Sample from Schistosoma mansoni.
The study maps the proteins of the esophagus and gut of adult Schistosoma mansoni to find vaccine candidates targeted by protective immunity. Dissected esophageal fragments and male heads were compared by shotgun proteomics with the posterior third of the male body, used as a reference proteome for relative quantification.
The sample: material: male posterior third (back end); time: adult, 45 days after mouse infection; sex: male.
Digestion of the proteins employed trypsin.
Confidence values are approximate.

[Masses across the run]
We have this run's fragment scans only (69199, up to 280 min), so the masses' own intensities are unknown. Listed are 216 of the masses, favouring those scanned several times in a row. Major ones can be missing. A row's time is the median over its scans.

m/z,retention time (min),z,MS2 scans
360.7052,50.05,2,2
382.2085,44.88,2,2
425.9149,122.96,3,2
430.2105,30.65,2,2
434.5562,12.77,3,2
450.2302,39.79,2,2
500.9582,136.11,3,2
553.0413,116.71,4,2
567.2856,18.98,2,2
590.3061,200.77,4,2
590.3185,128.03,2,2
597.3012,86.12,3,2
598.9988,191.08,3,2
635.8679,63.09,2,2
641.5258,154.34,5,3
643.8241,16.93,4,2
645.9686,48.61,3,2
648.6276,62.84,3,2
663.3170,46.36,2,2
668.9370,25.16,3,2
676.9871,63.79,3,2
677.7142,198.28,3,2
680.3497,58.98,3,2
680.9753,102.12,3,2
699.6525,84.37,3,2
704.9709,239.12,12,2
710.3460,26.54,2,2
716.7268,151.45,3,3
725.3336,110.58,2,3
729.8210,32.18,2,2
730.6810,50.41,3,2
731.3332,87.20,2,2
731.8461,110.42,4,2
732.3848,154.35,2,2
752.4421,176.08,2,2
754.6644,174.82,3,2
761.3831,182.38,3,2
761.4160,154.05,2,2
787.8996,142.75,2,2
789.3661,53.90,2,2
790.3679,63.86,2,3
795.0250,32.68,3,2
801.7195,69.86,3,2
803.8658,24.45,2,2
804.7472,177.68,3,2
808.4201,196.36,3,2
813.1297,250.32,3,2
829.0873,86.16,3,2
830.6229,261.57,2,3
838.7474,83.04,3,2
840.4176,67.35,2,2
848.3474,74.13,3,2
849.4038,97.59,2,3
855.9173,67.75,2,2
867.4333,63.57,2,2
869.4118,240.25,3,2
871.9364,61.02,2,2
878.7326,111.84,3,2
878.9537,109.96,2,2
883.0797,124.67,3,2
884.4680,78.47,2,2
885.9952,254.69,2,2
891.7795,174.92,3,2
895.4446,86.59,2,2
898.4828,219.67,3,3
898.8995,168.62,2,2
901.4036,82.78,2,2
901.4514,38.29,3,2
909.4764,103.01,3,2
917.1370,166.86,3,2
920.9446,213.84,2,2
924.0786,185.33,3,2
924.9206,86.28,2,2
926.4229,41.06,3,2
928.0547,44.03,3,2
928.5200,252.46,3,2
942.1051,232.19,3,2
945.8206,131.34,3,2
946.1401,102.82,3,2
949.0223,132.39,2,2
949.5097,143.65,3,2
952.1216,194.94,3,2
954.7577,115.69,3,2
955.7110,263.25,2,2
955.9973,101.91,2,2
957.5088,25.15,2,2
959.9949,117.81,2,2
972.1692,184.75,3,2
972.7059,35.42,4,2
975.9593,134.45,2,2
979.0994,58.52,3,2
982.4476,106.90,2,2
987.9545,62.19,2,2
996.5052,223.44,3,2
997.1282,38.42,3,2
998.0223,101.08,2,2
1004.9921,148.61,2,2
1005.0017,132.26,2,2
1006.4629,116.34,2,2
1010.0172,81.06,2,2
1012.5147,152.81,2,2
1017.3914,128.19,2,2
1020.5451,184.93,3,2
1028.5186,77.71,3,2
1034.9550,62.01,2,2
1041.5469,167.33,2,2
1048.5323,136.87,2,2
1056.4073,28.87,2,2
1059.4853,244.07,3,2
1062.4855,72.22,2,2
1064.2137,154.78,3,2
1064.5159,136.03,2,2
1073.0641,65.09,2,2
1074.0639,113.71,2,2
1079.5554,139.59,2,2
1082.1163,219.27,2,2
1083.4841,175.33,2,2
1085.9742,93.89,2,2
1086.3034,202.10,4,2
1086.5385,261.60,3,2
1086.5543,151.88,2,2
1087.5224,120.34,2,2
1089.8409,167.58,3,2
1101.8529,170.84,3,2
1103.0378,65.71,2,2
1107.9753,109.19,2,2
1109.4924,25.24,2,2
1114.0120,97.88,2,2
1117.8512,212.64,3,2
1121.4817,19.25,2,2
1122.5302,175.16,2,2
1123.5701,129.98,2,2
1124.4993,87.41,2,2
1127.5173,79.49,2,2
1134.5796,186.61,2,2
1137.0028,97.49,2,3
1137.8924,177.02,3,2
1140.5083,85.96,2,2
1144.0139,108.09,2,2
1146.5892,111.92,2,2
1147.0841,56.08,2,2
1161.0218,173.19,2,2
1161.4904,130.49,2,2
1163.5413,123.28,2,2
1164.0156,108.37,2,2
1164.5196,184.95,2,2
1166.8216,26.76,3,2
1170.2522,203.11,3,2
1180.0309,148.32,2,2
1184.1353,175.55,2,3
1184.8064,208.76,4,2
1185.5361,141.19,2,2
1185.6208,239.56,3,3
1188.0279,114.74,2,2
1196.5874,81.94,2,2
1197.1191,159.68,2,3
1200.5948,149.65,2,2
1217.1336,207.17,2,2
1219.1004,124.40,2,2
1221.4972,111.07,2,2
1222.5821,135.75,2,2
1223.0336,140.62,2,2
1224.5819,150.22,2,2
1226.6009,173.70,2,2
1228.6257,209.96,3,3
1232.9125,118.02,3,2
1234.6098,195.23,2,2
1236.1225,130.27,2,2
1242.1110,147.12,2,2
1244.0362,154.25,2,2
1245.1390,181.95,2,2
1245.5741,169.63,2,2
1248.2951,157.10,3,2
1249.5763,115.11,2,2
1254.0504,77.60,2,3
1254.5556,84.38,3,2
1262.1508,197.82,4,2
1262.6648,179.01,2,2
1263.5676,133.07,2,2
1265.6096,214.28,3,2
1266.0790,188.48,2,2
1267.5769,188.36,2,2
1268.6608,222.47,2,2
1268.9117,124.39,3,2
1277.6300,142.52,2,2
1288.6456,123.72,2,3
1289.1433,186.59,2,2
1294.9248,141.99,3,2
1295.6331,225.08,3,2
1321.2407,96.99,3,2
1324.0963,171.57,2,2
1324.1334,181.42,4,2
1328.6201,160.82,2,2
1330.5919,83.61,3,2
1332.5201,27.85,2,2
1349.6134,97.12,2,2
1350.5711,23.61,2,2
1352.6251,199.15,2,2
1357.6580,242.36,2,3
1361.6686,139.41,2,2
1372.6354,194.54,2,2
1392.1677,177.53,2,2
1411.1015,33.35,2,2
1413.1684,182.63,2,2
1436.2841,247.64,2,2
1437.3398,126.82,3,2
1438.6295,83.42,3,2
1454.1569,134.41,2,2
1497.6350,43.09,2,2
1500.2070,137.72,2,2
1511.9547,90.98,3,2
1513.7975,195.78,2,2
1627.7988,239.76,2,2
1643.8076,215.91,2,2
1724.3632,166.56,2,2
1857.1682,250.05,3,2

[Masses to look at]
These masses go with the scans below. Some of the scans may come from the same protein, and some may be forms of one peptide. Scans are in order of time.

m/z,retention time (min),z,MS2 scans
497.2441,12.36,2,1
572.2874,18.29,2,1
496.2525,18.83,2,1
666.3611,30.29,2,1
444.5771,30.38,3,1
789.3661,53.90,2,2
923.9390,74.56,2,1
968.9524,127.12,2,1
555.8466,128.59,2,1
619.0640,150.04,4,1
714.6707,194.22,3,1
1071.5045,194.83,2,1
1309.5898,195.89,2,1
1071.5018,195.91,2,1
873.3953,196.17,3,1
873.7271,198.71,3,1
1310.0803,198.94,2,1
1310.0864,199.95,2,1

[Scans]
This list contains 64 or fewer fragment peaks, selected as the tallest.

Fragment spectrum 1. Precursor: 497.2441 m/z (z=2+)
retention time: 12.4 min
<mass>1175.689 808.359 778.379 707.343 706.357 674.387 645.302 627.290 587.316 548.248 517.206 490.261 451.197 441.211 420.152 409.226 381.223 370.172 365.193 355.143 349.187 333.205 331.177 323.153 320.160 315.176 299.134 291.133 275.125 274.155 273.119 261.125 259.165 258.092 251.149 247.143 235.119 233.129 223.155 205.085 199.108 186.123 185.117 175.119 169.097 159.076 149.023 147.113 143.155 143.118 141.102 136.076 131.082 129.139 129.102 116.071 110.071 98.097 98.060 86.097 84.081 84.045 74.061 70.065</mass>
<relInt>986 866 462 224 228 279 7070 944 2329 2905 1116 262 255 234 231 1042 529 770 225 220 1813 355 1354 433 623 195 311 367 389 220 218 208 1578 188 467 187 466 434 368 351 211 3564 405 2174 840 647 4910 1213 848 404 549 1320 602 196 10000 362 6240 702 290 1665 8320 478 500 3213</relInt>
Best hit: GKYPPC(+57.02)GSK
Assignment confidence: 99%
Protein: Cathepsin B-like cysteine proteinase (P25792)
Peak identities:
70.065  immonium P
84.081  immonium K-NH3
129.102  y1-H2O+
136.076  immonium Y
147.113  y1+
169.097  b2-NH3+
186.123  b2+
323.153  y6++
331.177  b3-H2O+
349.187  b3+
355.143  int. PPC(+57.02)
451.197  y4+
548.248  y5+
627.290  y6-H2O+
645.302  y6+
808.359  y7+

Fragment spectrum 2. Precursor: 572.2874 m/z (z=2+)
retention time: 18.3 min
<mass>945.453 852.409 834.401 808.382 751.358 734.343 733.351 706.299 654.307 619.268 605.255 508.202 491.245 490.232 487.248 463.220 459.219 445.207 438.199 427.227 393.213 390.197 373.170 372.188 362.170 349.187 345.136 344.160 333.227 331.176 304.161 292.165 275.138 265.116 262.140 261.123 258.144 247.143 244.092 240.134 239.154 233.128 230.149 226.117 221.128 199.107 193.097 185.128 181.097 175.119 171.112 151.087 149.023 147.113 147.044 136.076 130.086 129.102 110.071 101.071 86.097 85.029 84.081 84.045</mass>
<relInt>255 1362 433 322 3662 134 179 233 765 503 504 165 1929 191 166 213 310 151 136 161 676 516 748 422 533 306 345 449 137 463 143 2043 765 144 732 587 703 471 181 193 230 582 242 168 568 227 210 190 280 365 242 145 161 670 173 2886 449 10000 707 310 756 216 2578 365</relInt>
Best hit: YKTPYTQDK
Assignment confidence: 99%
Protein: Cathepsin B-like cysteine proteinase (P25792)
Peak identities:
84.045  immonium Q-NH3
84.081  immonium K-NH3
101.071  immonium Q
129.102  y1-H2O+
130.086  y1-NH3+
136.076  immonium Y
147.113  y1+
171.112  int. TP-CO
181.097  int. TP-H2O
199.107  int. TP
230.149  int. KT
233.128  int. PY-CO
244.092  int. QD
261.123  int. PY
262.140  y2+
265.116  int. YT
275.138  b2-NH3+
292.165  b2+
344.160  int. TPY-H2O
362.170  int. TPY
372.188  y3-H2O+
373.170  y3-NH3+
390.197  y3+
393.213  b3+
463.220  int. TPYT
490.232  b8-H2O++
491.245  y4+
508.202  int. YTQD
605.255  int. PYTQD
654.307  y5+
733.351  y6-H2O+
751.358  y6+
834.401  y7-H2O+
852.409  y7+

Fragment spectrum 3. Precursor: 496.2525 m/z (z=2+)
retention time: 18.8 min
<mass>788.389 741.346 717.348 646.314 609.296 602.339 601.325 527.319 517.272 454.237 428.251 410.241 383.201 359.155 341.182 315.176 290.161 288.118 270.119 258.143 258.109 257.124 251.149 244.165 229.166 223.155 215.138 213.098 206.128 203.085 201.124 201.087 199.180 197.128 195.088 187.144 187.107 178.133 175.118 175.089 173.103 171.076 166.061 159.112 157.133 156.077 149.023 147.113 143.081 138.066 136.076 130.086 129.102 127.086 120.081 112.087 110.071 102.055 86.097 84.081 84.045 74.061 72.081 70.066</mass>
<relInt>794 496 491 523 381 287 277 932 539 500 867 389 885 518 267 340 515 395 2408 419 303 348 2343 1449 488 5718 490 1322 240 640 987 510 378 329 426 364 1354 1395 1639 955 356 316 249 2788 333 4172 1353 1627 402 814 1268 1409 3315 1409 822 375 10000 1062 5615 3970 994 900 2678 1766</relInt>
Best hit: HITGEALGGH
Assignment confidence: 99%
Protein: Cathepsin B-like cysteine proteinase (P25792)
Peak identities:
74.061  immonium T
84.045  immonium E-H2O
86.097  immonium L/I
102.055  immonium E
110.071  immonium H
138.066  y1-H2O+
156.077  y1+
187.144  int. IT-CO
195.088  y2-H2O+
197.128  int. IT-H2O
201.087  int. EA
213.098  y2+
215.138  int. IT
223.155  a2+
251.149  b2+
258.109  int. GEA
270.119  y3+
288.118  int. TGE
359.155  int. TGEA
383.201  y4+
454.237  y5+
609.296  b6+
741.346  y8+

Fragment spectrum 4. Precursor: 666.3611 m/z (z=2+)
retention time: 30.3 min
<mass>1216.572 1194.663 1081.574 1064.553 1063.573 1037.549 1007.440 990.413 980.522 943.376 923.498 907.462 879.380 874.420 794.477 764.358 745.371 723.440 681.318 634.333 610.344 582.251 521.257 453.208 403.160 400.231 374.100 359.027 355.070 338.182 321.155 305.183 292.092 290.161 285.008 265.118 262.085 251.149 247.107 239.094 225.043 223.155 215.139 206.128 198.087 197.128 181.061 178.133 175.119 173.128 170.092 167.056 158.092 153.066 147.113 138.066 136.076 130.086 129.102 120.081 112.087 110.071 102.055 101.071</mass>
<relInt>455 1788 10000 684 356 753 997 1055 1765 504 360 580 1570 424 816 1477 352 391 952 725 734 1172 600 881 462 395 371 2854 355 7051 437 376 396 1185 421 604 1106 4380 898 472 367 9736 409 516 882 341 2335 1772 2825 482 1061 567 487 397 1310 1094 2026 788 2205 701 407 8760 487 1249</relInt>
Relative to scan 3, the neutral mass is about 340.22 Da heavier. Shared peaks include scan 3's b2+. Shifted by that mass: scan 3's y3+ to 610.344 (y6+ here), y8+ to 1081.574 (y11+ here).
Best hit: HITGEALGGHAIR
Assignment confidence: 99%
Protein: Cathepsin B-like cysteine proteinase (P25792)
Peak identities:
102.055  immonium E
110.071  immonium H
112.087  immonium R-NH3
158.092  y1-NH3+
175.119  y1+
197.128  int. IT-H2O
215.139  int. IT
223.155  a2+
251.149  b2+
610.344  y6+
723.440  y7+
794.477  y8+
923.498  y9+
980.522  y10+
1063.573  y11-H2O+
1064.553  y11-NH3+
1081.574  y11+
1194.663  y12+
Probable second peptide in the scan: NM(+15.99)QDM(+15.99)VEDYR (2+), giving b2+ 262.085, y2+ 338.182, y3+ 453.208, y4+ 582.251, y5+ 681.318, y7+ 943.376

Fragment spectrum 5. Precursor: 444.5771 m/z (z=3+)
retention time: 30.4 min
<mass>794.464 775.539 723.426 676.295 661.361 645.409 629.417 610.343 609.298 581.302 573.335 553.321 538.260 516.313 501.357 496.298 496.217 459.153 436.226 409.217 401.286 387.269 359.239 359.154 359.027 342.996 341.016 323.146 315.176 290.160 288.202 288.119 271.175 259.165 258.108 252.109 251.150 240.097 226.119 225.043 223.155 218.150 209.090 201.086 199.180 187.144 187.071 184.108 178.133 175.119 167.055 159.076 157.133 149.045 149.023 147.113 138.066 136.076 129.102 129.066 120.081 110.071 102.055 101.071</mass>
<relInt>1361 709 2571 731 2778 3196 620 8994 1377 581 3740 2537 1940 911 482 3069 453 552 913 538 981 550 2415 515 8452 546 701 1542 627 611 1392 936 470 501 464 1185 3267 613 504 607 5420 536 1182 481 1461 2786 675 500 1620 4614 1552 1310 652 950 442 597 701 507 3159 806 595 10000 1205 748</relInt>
The same neutral mass as scan 4, in a different charge state and at about the same time. Shared peaks include scan 4's b2+, y1+, y6+, y7+ and y8+.
Best hit: HITGEALGGHAIR
Assignment confidence: 99%
Protein: Cathepsin B-like cysteine proteinase (P25792)
Peak identities:
102.055  immonium E
110.071  immonium H
159.076  int. TG
175.119  y1+
187.071  int. GE
201.086  int. EA
223.155  a2+
240.097  int. GEA-H2O
251.150  b2+
252.109  int. GGH
258.108  int. GEA
271.175  y2-NH3+
288.119  int. TGE
288.202  y2+
323.146  int. GGHA
359.154  int. TGEA
359.239  y3+
409.217  b4+
496.298  y4+
538.260  b5+
553.321  y5+
581.302  a6+
609.298  b6+
610.343  y6+
723.426  y7+
794.464  y8+

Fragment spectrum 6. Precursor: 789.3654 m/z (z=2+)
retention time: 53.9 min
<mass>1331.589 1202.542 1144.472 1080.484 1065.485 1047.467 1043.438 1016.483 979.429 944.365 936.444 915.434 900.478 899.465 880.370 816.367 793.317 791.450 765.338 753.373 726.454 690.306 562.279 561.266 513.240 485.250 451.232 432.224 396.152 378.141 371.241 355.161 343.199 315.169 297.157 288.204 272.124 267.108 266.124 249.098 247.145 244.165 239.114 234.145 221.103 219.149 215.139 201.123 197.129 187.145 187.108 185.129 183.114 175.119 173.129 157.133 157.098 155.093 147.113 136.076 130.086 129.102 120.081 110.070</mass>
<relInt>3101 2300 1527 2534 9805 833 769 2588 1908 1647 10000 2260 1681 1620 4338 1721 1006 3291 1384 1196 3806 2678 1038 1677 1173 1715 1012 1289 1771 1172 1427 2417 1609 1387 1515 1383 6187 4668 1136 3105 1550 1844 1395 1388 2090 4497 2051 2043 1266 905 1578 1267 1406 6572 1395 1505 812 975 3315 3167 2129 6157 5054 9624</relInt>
Best hit: FVEHEFVEEQER
Assignment confidence: 99%
Protein: Putative centrosomal protein of 135 kDa (Cep135 protein) (Centrosomal protein 4) (A0A3Q0KPZ2)
Peak identities:
110.070  immonium H
120.081  immonium F
175.119  y1+
219.149  a2+
247.145  b2+
378.141  int. EHE-H2O
396.152  int. EHE
432.224  y3+
561.266  y4+
690.306  y5+
936.444  y7+
1047.467  y8-H2O+
1065.485  y8+
1202.542  y9+
1331.589  y10+

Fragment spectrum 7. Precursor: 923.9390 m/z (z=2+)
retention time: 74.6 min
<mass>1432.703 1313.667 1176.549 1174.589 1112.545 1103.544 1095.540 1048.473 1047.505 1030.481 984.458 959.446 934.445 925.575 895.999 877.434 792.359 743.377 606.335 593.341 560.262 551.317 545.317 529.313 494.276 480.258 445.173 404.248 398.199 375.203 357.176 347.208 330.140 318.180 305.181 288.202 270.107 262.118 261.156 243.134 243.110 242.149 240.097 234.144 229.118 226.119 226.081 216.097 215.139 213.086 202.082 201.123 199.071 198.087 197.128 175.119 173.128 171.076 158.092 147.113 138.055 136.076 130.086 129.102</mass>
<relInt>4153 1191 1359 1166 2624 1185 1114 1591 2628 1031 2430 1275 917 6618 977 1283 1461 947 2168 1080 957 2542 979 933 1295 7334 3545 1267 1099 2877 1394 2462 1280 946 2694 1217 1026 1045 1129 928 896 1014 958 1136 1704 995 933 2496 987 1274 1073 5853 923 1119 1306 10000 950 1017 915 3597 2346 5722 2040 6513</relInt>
Best hit: DLQNSIQQQNELM(+15.99)NR
Assignment confidence: 90%
Protein: Putative centrosomal protein of 135 kDa (Cep135 protein) (Centrosomal protein 4) (A0A3Q0KPZ2)
Peak identities:
158.092  y1-NH3+
175.119  y1+
201.123  a2+
229.118  b2+
357.176  b3+
792.359  y6+
1030.481  y8-H2O+
1048.473  y8+
1112.545  y9-CH4SO+
1176.549  y9+

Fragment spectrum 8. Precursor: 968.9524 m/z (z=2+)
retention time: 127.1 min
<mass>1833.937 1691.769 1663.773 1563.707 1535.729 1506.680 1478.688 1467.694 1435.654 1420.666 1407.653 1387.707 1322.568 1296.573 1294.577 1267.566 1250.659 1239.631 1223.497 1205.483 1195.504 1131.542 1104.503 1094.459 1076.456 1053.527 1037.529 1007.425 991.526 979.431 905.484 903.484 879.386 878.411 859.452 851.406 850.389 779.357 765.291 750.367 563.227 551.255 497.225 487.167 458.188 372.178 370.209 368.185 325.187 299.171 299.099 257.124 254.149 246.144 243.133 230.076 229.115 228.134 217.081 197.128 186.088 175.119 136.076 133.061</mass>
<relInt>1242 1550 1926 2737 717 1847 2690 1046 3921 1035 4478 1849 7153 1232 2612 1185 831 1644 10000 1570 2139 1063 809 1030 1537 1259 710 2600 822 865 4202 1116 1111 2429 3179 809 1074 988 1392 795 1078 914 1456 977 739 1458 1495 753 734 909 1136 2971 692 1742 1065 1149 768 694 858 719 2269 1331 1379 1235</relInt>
Best hit: GRDEC(+57.02)FIESEVIAGQIN
Assignment confidence: 99%
Protein: a variant or close relative of Cathepsin B-like cysteine proteinase (P25792)
Peak identities:
133.061  y1+
228.134  y2-H2O+
229.115  y2-NH3+
246.144  y2+
257.124  int. AGQ
299.171  int. GQI
370.209  int. IAGQ
765.291  b6+
979.431  a8+
1007.425  b8+
1076.456  b9-H2O+
1094.459  b9+
1195.504  a10+
1205.483  b10-H2O+
1223.497  b10+
1294.577  a11+
1322.568  b11+
1407.653  a12+
1435.654  b12+
1478.688  a13+
1506.680  b13+
1563.707  b14+
1663.773  a15+
1691.769  b15+

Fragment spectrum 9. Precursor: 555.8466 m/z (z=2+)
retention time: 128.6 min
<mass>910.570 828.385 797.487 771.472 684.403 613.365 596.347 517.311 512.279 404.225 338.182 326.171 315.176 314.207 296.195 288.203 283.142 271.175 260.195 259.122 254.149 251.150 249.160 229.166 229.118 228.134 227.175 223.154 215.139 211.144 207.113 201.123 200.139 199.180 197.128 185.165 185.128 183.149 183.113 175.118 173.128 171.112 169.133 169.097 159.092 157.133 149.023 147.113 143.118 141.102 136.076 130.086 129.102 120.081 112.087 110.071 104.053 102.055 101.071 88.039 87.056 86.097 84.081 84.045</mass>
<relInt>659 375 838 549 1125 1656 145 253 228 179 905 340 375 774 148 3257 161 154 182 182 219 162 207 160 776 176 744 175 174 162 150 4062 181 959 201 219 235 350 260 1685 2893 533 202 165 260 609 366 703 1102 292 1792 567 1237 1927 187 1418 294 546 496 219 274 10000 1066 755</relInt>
Best hit: SILLAPIDIR
Assignment confidence: 99%
Protein: Actin-related protein 10, arp10 (G4V8Q5)
Peak identities:
86.097  immonium L/I
88.039  immonium D
112.087  immonium R-NH3
141.102  int. AP-CO
157.133  int. LA-CO
169.097  int. AP
173.128  a2+
175.118  y1+
183.113  b2-H2O+
183.149  int. PI-CO
185.128  int. LA
199.180  int. IL-CO
201.123  b2+
211.144  int. PI
227.175  int. IL
229.118  int. ID
271.175  y2-NH3+
288.203  y2+
296.195  b3-H2O+
314.207  b3+
326.171  int. PID
613.365  y5+
684.403  y6+
797.487  y7+
910.570  y8+

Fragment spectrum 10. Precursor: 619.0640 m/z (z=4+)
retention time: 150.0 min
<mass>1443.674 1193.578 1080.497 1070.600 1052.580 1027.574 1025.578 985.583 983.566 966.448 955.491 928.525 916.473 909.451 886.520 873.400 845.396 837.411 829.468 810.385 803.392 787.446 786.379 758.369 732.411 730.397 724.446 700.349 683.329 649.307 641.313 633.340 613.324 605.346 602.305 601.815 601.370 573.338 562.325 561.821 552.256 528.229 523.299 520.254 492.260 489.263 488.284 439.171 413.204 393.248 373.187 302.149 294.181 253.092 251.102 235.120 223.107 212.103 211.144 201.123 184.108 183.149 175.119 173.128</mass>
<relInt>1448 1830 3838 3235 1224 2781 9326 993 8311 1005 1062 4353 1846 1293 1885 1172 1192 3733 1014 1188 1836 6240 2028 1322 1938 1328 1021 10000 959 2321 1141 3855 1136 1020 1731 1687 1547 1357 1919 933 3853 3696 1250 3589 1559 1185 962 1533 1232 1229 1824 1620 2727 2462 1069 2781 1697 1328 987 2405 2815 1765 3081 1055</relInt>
Best hit: FKPLSDDIISYINEHPNAGWR via the M+1 peak
Assignment confidence: 99%
Protein: a variant or close relative of Cathepsin B-like cysteine proteinase (P25792)
Peak identities:
175.119  y1+
302.149  y5++
413.204  int. PLSD
528.229  int. PLSDD
573.338  b5+
641.313  int. PLSDDI
683.329  y6-NH3+
700.349  y6+
803.392  b7+
837.411  y7+
916.473  b8+
966.448  y8+
1080.497  y9+
1193.578  y10+
1443.674  y12+

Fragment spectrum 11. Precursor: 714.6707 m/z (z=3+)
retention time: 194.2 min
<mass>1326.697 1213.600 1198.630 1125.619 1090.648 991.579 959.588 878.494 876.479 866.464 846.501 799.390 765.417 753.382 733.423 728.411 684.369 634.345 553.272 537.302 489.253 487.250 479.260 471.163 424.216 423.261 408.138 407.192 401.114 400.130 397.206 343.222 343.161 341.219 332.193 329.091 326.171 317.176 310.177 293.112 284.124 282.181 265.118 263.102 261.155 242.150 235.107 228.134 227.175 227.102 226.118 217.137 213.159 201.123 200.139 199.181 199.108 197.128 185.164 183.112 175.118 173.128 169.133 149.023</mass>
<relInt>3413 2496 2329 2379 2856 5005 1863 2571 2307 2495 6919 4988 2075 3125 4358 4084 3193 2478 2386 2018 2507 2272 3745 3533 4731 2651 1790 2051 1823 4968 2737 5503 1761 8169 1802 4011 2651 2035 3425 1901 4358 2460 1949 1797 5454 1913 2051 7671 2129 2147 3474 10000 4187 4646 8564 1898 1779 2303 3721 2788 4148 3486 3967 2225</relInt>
Best hit: YGPVEASFTVYEDFLNYK
Assignment confidence: 90%
Protein: Cathepsin B-like cysteine proteinase (P25792)
Peak identities:
310.177  y2+
407.192  y3-NH3+
424.216  y3+
537.302  y4+
684.369  y5+
799.390  y6+

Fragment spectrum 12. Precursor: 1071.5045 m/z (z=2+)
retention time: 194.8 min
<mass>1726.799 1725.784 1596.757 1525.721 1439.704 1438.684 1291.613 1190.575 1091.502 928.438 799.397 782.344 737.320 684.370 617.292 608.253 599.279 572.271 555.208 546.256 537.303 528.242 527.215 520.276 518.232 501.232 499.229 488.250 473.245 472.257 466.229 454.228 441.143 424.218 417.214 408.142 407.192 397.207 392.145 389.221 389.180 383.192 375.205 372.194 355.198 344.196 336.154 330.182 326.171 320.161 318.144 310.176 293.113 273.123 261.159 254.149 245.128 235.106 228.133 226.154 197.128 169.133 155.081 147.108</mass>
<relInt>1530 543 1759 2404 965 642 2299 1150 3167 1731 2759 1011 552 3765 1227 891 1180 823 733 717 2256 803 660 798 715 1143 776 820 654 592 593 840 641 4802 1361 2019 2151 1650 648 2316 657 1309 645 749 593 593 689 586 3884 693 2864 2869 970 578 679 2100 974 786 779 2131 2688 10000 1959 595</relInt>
The same neutral mass as scan 11, in a different charge state. Shared peaks include that scan's y2+, y3+, y4+, y5+ and y6+.
Best hit: YGPVEASFTVYEDFLNYK
Assignment confidence: 99%
Protein: Cathepsin B-like cysteine proteinase (P25792)
Peak identities:
155.081  int. GP
169.133  int. PV-CO
197.128  int. PV
228.133  int. LN
235.106  int. SF
254.149  int. GPV
261.159  int. FL
293.113  int. YE
310.176  y2+
318.144  b3+
326.171  int. PVE
336.154  int. SFT
375.205  int. FLN
383.192  int. GPVE
392.145  int. EDF
397.207  int. PVEA
407.192  y3-NH3+
408.142  int. YED
417.214  b4+
424.218  y3+
520.276  y4-NH3+
528.242  b5-H2O+
537.303  y4+
546.256  b5+
555.208  int. YEDF
599.279  b6-H2O+
617.292  b6+
684.370  y5+
799.397  y6+
928.438  y7+
1091.502  y8+
1190.575  y9+
1291.613  y10+
1438.684  y11+
1525.721  y12+
1596.757  y13+
1725.784  y14+

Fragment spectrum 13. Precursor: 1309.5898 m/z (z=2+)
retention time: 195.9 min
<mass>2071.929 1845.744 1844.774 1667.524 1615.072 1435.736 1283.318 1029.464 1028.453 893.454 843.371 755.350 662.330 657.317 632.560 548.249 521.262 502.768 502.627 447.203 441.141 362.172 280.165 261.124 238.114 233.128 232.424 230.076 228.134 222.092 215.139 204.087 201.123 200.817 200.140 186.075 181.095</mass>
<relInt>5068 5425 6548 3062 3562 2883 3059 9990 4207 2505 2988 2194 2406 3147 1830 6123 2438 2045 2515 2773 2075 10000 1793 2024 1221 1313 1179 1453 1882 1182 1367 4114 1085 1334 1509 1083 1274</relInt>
Best hit: TPYWLIANSWNEDWGENGYFR
Assignment confidence: 60%
Protein: Cathepsin B-like cysteine proteinase (P25792), if the peptide is right
Peak identities:
181.095  b2-H2O+
362.172  b3+
447.203  int. PYW
548.249  b4+
1028.453  y8+
1844.774  y15+

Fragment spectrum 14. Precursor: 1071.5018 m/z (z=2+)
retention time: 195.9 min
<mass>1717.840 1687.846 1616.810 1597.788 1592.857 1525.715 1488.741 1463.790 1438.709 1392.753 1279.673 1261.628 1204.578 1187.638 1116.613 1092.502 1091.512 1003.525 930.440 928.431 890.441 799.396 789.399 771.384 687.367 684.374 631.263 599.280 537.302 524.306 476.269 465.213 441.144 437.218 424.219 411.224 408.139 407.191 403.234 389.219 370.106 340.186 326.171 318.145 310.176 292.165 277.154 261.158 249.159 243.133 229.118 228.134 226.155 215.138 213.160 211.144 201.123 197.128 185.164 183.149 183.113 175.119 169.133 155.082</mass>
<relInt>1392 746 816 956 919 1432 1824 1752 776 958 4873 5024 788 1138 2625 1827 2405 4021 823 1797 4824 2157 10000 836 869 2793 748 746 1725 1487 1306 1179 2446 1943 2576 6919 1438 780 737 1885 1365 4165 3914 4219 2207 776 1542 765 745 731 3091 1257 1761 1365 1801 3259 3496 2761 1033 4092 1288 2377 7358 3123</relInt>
The same neutral mass as scan 11, at another charge, but 2 min later. Shared peaks include scan 11's y2+, y3+, y4+, y5+ and y6+.
Best hit: YGPVEASFTVYEDFLNYK
Assignment confidence: 99%
Protein: Cathepsin B-like cysteine proteinase (P25792)
Peak identities:
292.165  y2-H2O+
310.176  y2+
318.145  b3+
407.191  y3-NH3+
424.219  y3+
537.302  y4+
599.280  b6-H2O+
684.374  y5+
799.396  y6+
928.431  y7+
1091.512  y8+
1438.709  y11+
1525.715  y12+

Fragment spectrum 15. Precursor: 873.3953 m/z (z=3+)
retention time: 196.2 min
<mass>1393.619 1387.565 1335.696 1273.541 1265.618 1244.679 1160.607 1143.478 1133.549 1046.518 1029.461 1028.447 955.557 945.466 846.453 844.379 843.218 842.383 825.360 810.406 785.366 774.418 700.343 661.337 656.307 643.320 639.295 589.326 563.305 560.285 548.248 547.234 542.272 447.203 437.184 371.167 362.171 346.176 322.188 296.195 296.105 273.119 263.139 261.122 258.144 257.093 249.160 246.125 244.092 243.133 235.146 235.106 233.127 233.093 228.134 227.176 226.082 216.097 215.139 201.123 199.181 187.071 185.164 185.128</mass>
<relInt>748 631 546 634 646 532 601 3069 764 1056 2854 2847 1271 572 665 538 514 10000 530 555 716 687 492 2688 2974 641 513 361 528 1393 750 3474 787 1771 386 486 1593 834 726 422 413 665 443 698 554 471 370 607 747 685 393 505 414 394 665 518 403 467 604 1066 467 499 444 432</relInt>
Best hit: TPYWLIANSWNEDWGENGYFR
Assignment confidence: 99%
Protein: Cathepsin B-like cysteine proteinase (P25792)
Peak identities:
185.128  int. IA
187.071  int. GE
199.181  int. LI-CO
216.097  int. NE-CO
226.082  int. NE-H2O
227.176  int. LI
233.127  int. PY-CO
243.133  y3++
244.092  int. NE
261.122  int. PY
273.119  int. ANS
322.188  y2+
362.171  b3+
447.203  int. PYW
542.272  y4+
548.248  b4+
560.285  int. PYWL
639.295  y5-NH3+
643.320  b5-H2O+
656.307  y5+
661.337  b5+
774.418  b6+
785.366  y6+
825.360  y7-NH3+
842.383  y7+
1028.447  y8+
1046.518  b9+
1143.478  y9+

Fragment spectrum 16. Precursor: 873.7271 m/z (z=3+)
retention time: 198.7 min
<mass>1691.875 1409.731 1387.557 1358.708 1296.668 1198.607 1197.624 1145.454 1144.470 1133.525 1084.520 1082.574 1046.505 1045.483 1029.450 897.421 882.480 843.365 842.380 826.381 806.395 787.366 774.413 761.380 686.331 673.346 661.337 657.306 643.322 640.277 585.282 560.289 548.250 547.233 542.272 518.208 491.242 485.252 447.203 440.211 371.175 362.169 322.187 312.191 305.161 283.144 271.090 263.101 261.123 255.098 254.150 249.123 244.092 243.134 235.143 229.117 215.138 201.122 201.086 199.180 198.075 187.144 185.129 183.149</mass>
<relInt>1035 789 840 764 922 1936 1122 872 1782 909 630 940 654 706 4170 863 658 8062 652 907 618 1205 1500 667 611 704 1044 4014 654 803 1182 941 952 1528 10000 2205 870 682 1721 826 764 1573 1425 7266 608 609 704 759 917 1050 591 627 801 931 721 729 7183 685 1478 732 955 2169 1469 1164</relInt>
Against scan 15, this peptide measures about 1.00 Da heavier. Recurring here: that scan's b3+, b4+, b5+, b6+, y2+, y3++ and y4+. Shifted by that mass: that scan's y5+ to 657.306, y7+ to 843.365, y8+ to 1029.450, y9+ to 1144.470.
Best hit: TPYWLIANSWNEDWGEN(+0.98)GYFR
Assignment confidence: 99%
Protein: Cathepsin B-like cysteine proteinase (P25792)
Peak identities:
243.134  y3++
305.161  y2-NH3+
322.187  y2+
362.169  b3+
447.203  int. PYW
485.252  y3+
542.272  y4+
548.250  b4+
560.289  int. PYWL
640.277  y5-NH3+
643.322  b5-H2O+
657.306  y5+
661.337  b5+
774.413  b6+
843.365  y7+
1029.450  y8+
1144.470  y9+
1387.557  y11+

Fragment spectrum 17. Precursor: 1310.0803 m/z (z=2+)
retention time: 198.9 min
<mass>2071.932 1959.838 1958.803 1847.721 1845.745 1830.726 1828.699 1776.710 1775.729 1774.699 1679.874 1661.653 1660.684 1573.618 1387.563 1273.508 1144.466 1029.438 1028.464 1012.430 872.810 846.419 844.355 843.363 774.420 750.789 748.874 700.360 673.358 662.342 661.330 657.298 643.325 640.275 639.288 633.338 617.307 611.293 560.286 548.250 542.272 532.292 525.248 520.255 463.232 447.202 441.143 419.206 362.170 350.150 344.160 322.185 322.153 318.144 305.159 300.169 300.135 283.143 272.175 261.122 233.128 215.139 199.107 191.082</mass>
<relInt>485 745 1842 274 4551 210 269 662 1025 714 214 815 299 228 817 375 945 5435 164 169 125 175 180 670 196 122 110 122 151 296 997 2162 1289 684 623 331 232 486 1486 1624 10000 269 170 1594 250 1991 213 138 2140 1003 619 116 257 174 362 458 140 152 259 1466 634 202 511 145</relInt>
The same neutral mass as scan 16, at another charge and at about the same time. Shared peaks include scan 16's b6+, y2+, y4+, y5+, y7+, y8+, y9+ and y11+.
Best hit: TPYWLIANSWNEDWGEN(+0.98)GYFR
Assignment confidence: 99%
Protein: Cathepsin B-like cysteine proteinase (P25792)
Peak identities:
199.107  b2+
233.128  int. PY-CO
261.122  int. PY
272.175  int. WL-CO
300.169  int. WL
305.159  y2-NH3+
322.153  int. YW-CO
322.185  y2+
344.160  b3-H2O+
350.150  int. YW
362.170  b3+
447.202  int. PYW
463.232  int. YWL
520.255  a4+
525.248  y4-NH3+
542.272  y4+
548.250  b4+
560.286  int. PYWL
633.338  a5+
640.275  y5-NH3+
643.325  b5-H2O+
657.298  y5+
661.330  b5+
774.420  b6+
843.363  y7+
1012.430  y8-NH3+
1029.438  y8+
1144.466  y9+
1273.508  y10+
1387.563  y11+
1573.618  y12+
1660.684  y13+
1774.699  y14+
1828.699  y15-NH3+
1845.745  y15+
1958.803  y16+
2071.932  y17+

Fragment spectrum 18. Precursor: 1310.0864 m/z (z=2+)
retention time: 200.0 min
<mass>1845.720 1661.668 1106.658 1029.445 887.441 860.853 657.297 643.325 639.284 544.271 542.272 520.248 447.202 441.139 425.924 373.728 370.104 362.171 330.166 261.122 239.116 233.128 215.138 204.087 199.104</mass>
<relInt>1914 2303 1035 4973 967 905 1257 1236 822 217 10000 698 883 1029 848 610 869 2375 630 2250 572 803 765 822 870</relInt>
The same neutral mass as scan 16, in a different charge state. The peaks in common include scan 16's b3+, y4+, y5+ and y8+.
Best hit: TPYWLIANSWNEDWGEN(+0.98)GYFR
Assignment confidence: 90%
Protein: Cathepsin B-like cysteine proteinase (P25792)
Peak identities:
199.104  b2+
233.128  int. PY-CO
261.122  int. PY
362.171  b3+
447.202  int. PYW
542.272  y4+
643.325  b5-H2O+
657.297  y5+
1029.445  y8+
1845.720  y15+

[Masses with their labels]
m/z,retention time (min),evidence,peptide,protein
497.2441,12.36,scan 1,GKYPPC(+57.02)GSK,Cathepsin B-like cysteine proteinase (P25792)
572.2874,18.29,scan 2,YKTPYTQDK,Cathepsin B-like cysteine proteinase (P25792)
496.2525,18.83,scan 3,HITGEALGGH,Cathepsin B-like cysteine proteinase (P25792)
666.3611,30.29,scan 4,HITGEALGGHAIR,Cathepsin B-like cysteine proteinase (P25792)
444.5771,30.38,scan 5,HITGEALGGHAIR,Cathepsin B-like cysteine proteinase (P25792)
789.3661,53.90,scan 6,FVEHEFVEEQER,Putative centrosomal protein of 135 kDa (Cep135 protein) (Centrosomal protein 4) (A0A3Q0KPZ2)
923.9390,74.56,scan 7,DLQNSIQQQNELM(+15.99)NR,Putative centrosomal protein of 135 kDa (Cep135 protein) (Centrosomal protein 4) (A0A3Q0KPZ2)
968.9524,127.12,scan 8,GRDEC(+57.02)FIESEVIAGQIN,a variant or close relative of Cathepsin B-like cysteine proteinase (P25792)
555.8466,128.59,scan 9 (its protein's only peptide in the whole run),SILLAPIDIR,"Actin-related protein 10, arp10 (G4V8Q5) (rests on one peptide)"
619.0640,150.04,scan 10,FKPLSDDIISYINEHPNAGWR via the M+1 peak,a variant or close relative of Cathepsin B-like cysteine proteinase (P25792)
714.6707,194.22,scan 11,YGPVEASFTVYEDFLNYK,Cathepsin B-like cysteine proteinase (P25792)
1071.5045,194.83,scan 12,YGPVEASFTVYEDFLNYK,Cathepsin B-like cysteine proteinase (P25792)
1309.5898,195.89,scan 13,TPYWLIANSWNEDWGENGYFR (uncertain),"Cathepsin B-like cysteine proteinase (P25792), if the peptide is right"
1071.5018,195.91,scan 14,YGPVEASFTVYEDFLNYK,Cathepsin B-like cysteine proteinase (P25792)
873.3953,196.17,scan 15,TPYWLIANSWNEDWGENGYFR,Cathepsin B-like cysteine proteinase (P25792)
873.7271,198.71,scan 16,TPYWLIANSWNEDWGEN(+0.98)GYFR,Cathepsin B-like cysteine proteinase (P25792)
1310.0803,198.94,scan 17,TPYWLIANSWNEDWGEN(+0.98)GYFR,Cathepsin B-like cysteine proteinase (P25792)
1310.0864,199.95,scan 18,TPYWLIANSWNEDWGEN(+0.98)GYFR,Cathepsin B-like cysteine proteinase (P25792)

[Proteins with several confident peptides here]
- Scans 1, 2, 3, 4, 5, 8, 10, 11, 12, 14, 15, 16, 17 and 18: 8 peptides of Cathepsin B-like cysteine proteinase (P25792) or of its close relatives. Scan 13 may belong here too.
- Scans 6 and 7: 2 peptides of Putative centrosomal protein of 135 kDa (Cep135 protein) (Centrosomal protein 4) (A0A3Q0KPZ2). These scans cover residues 406-420 and 510-521 of its 625 residues.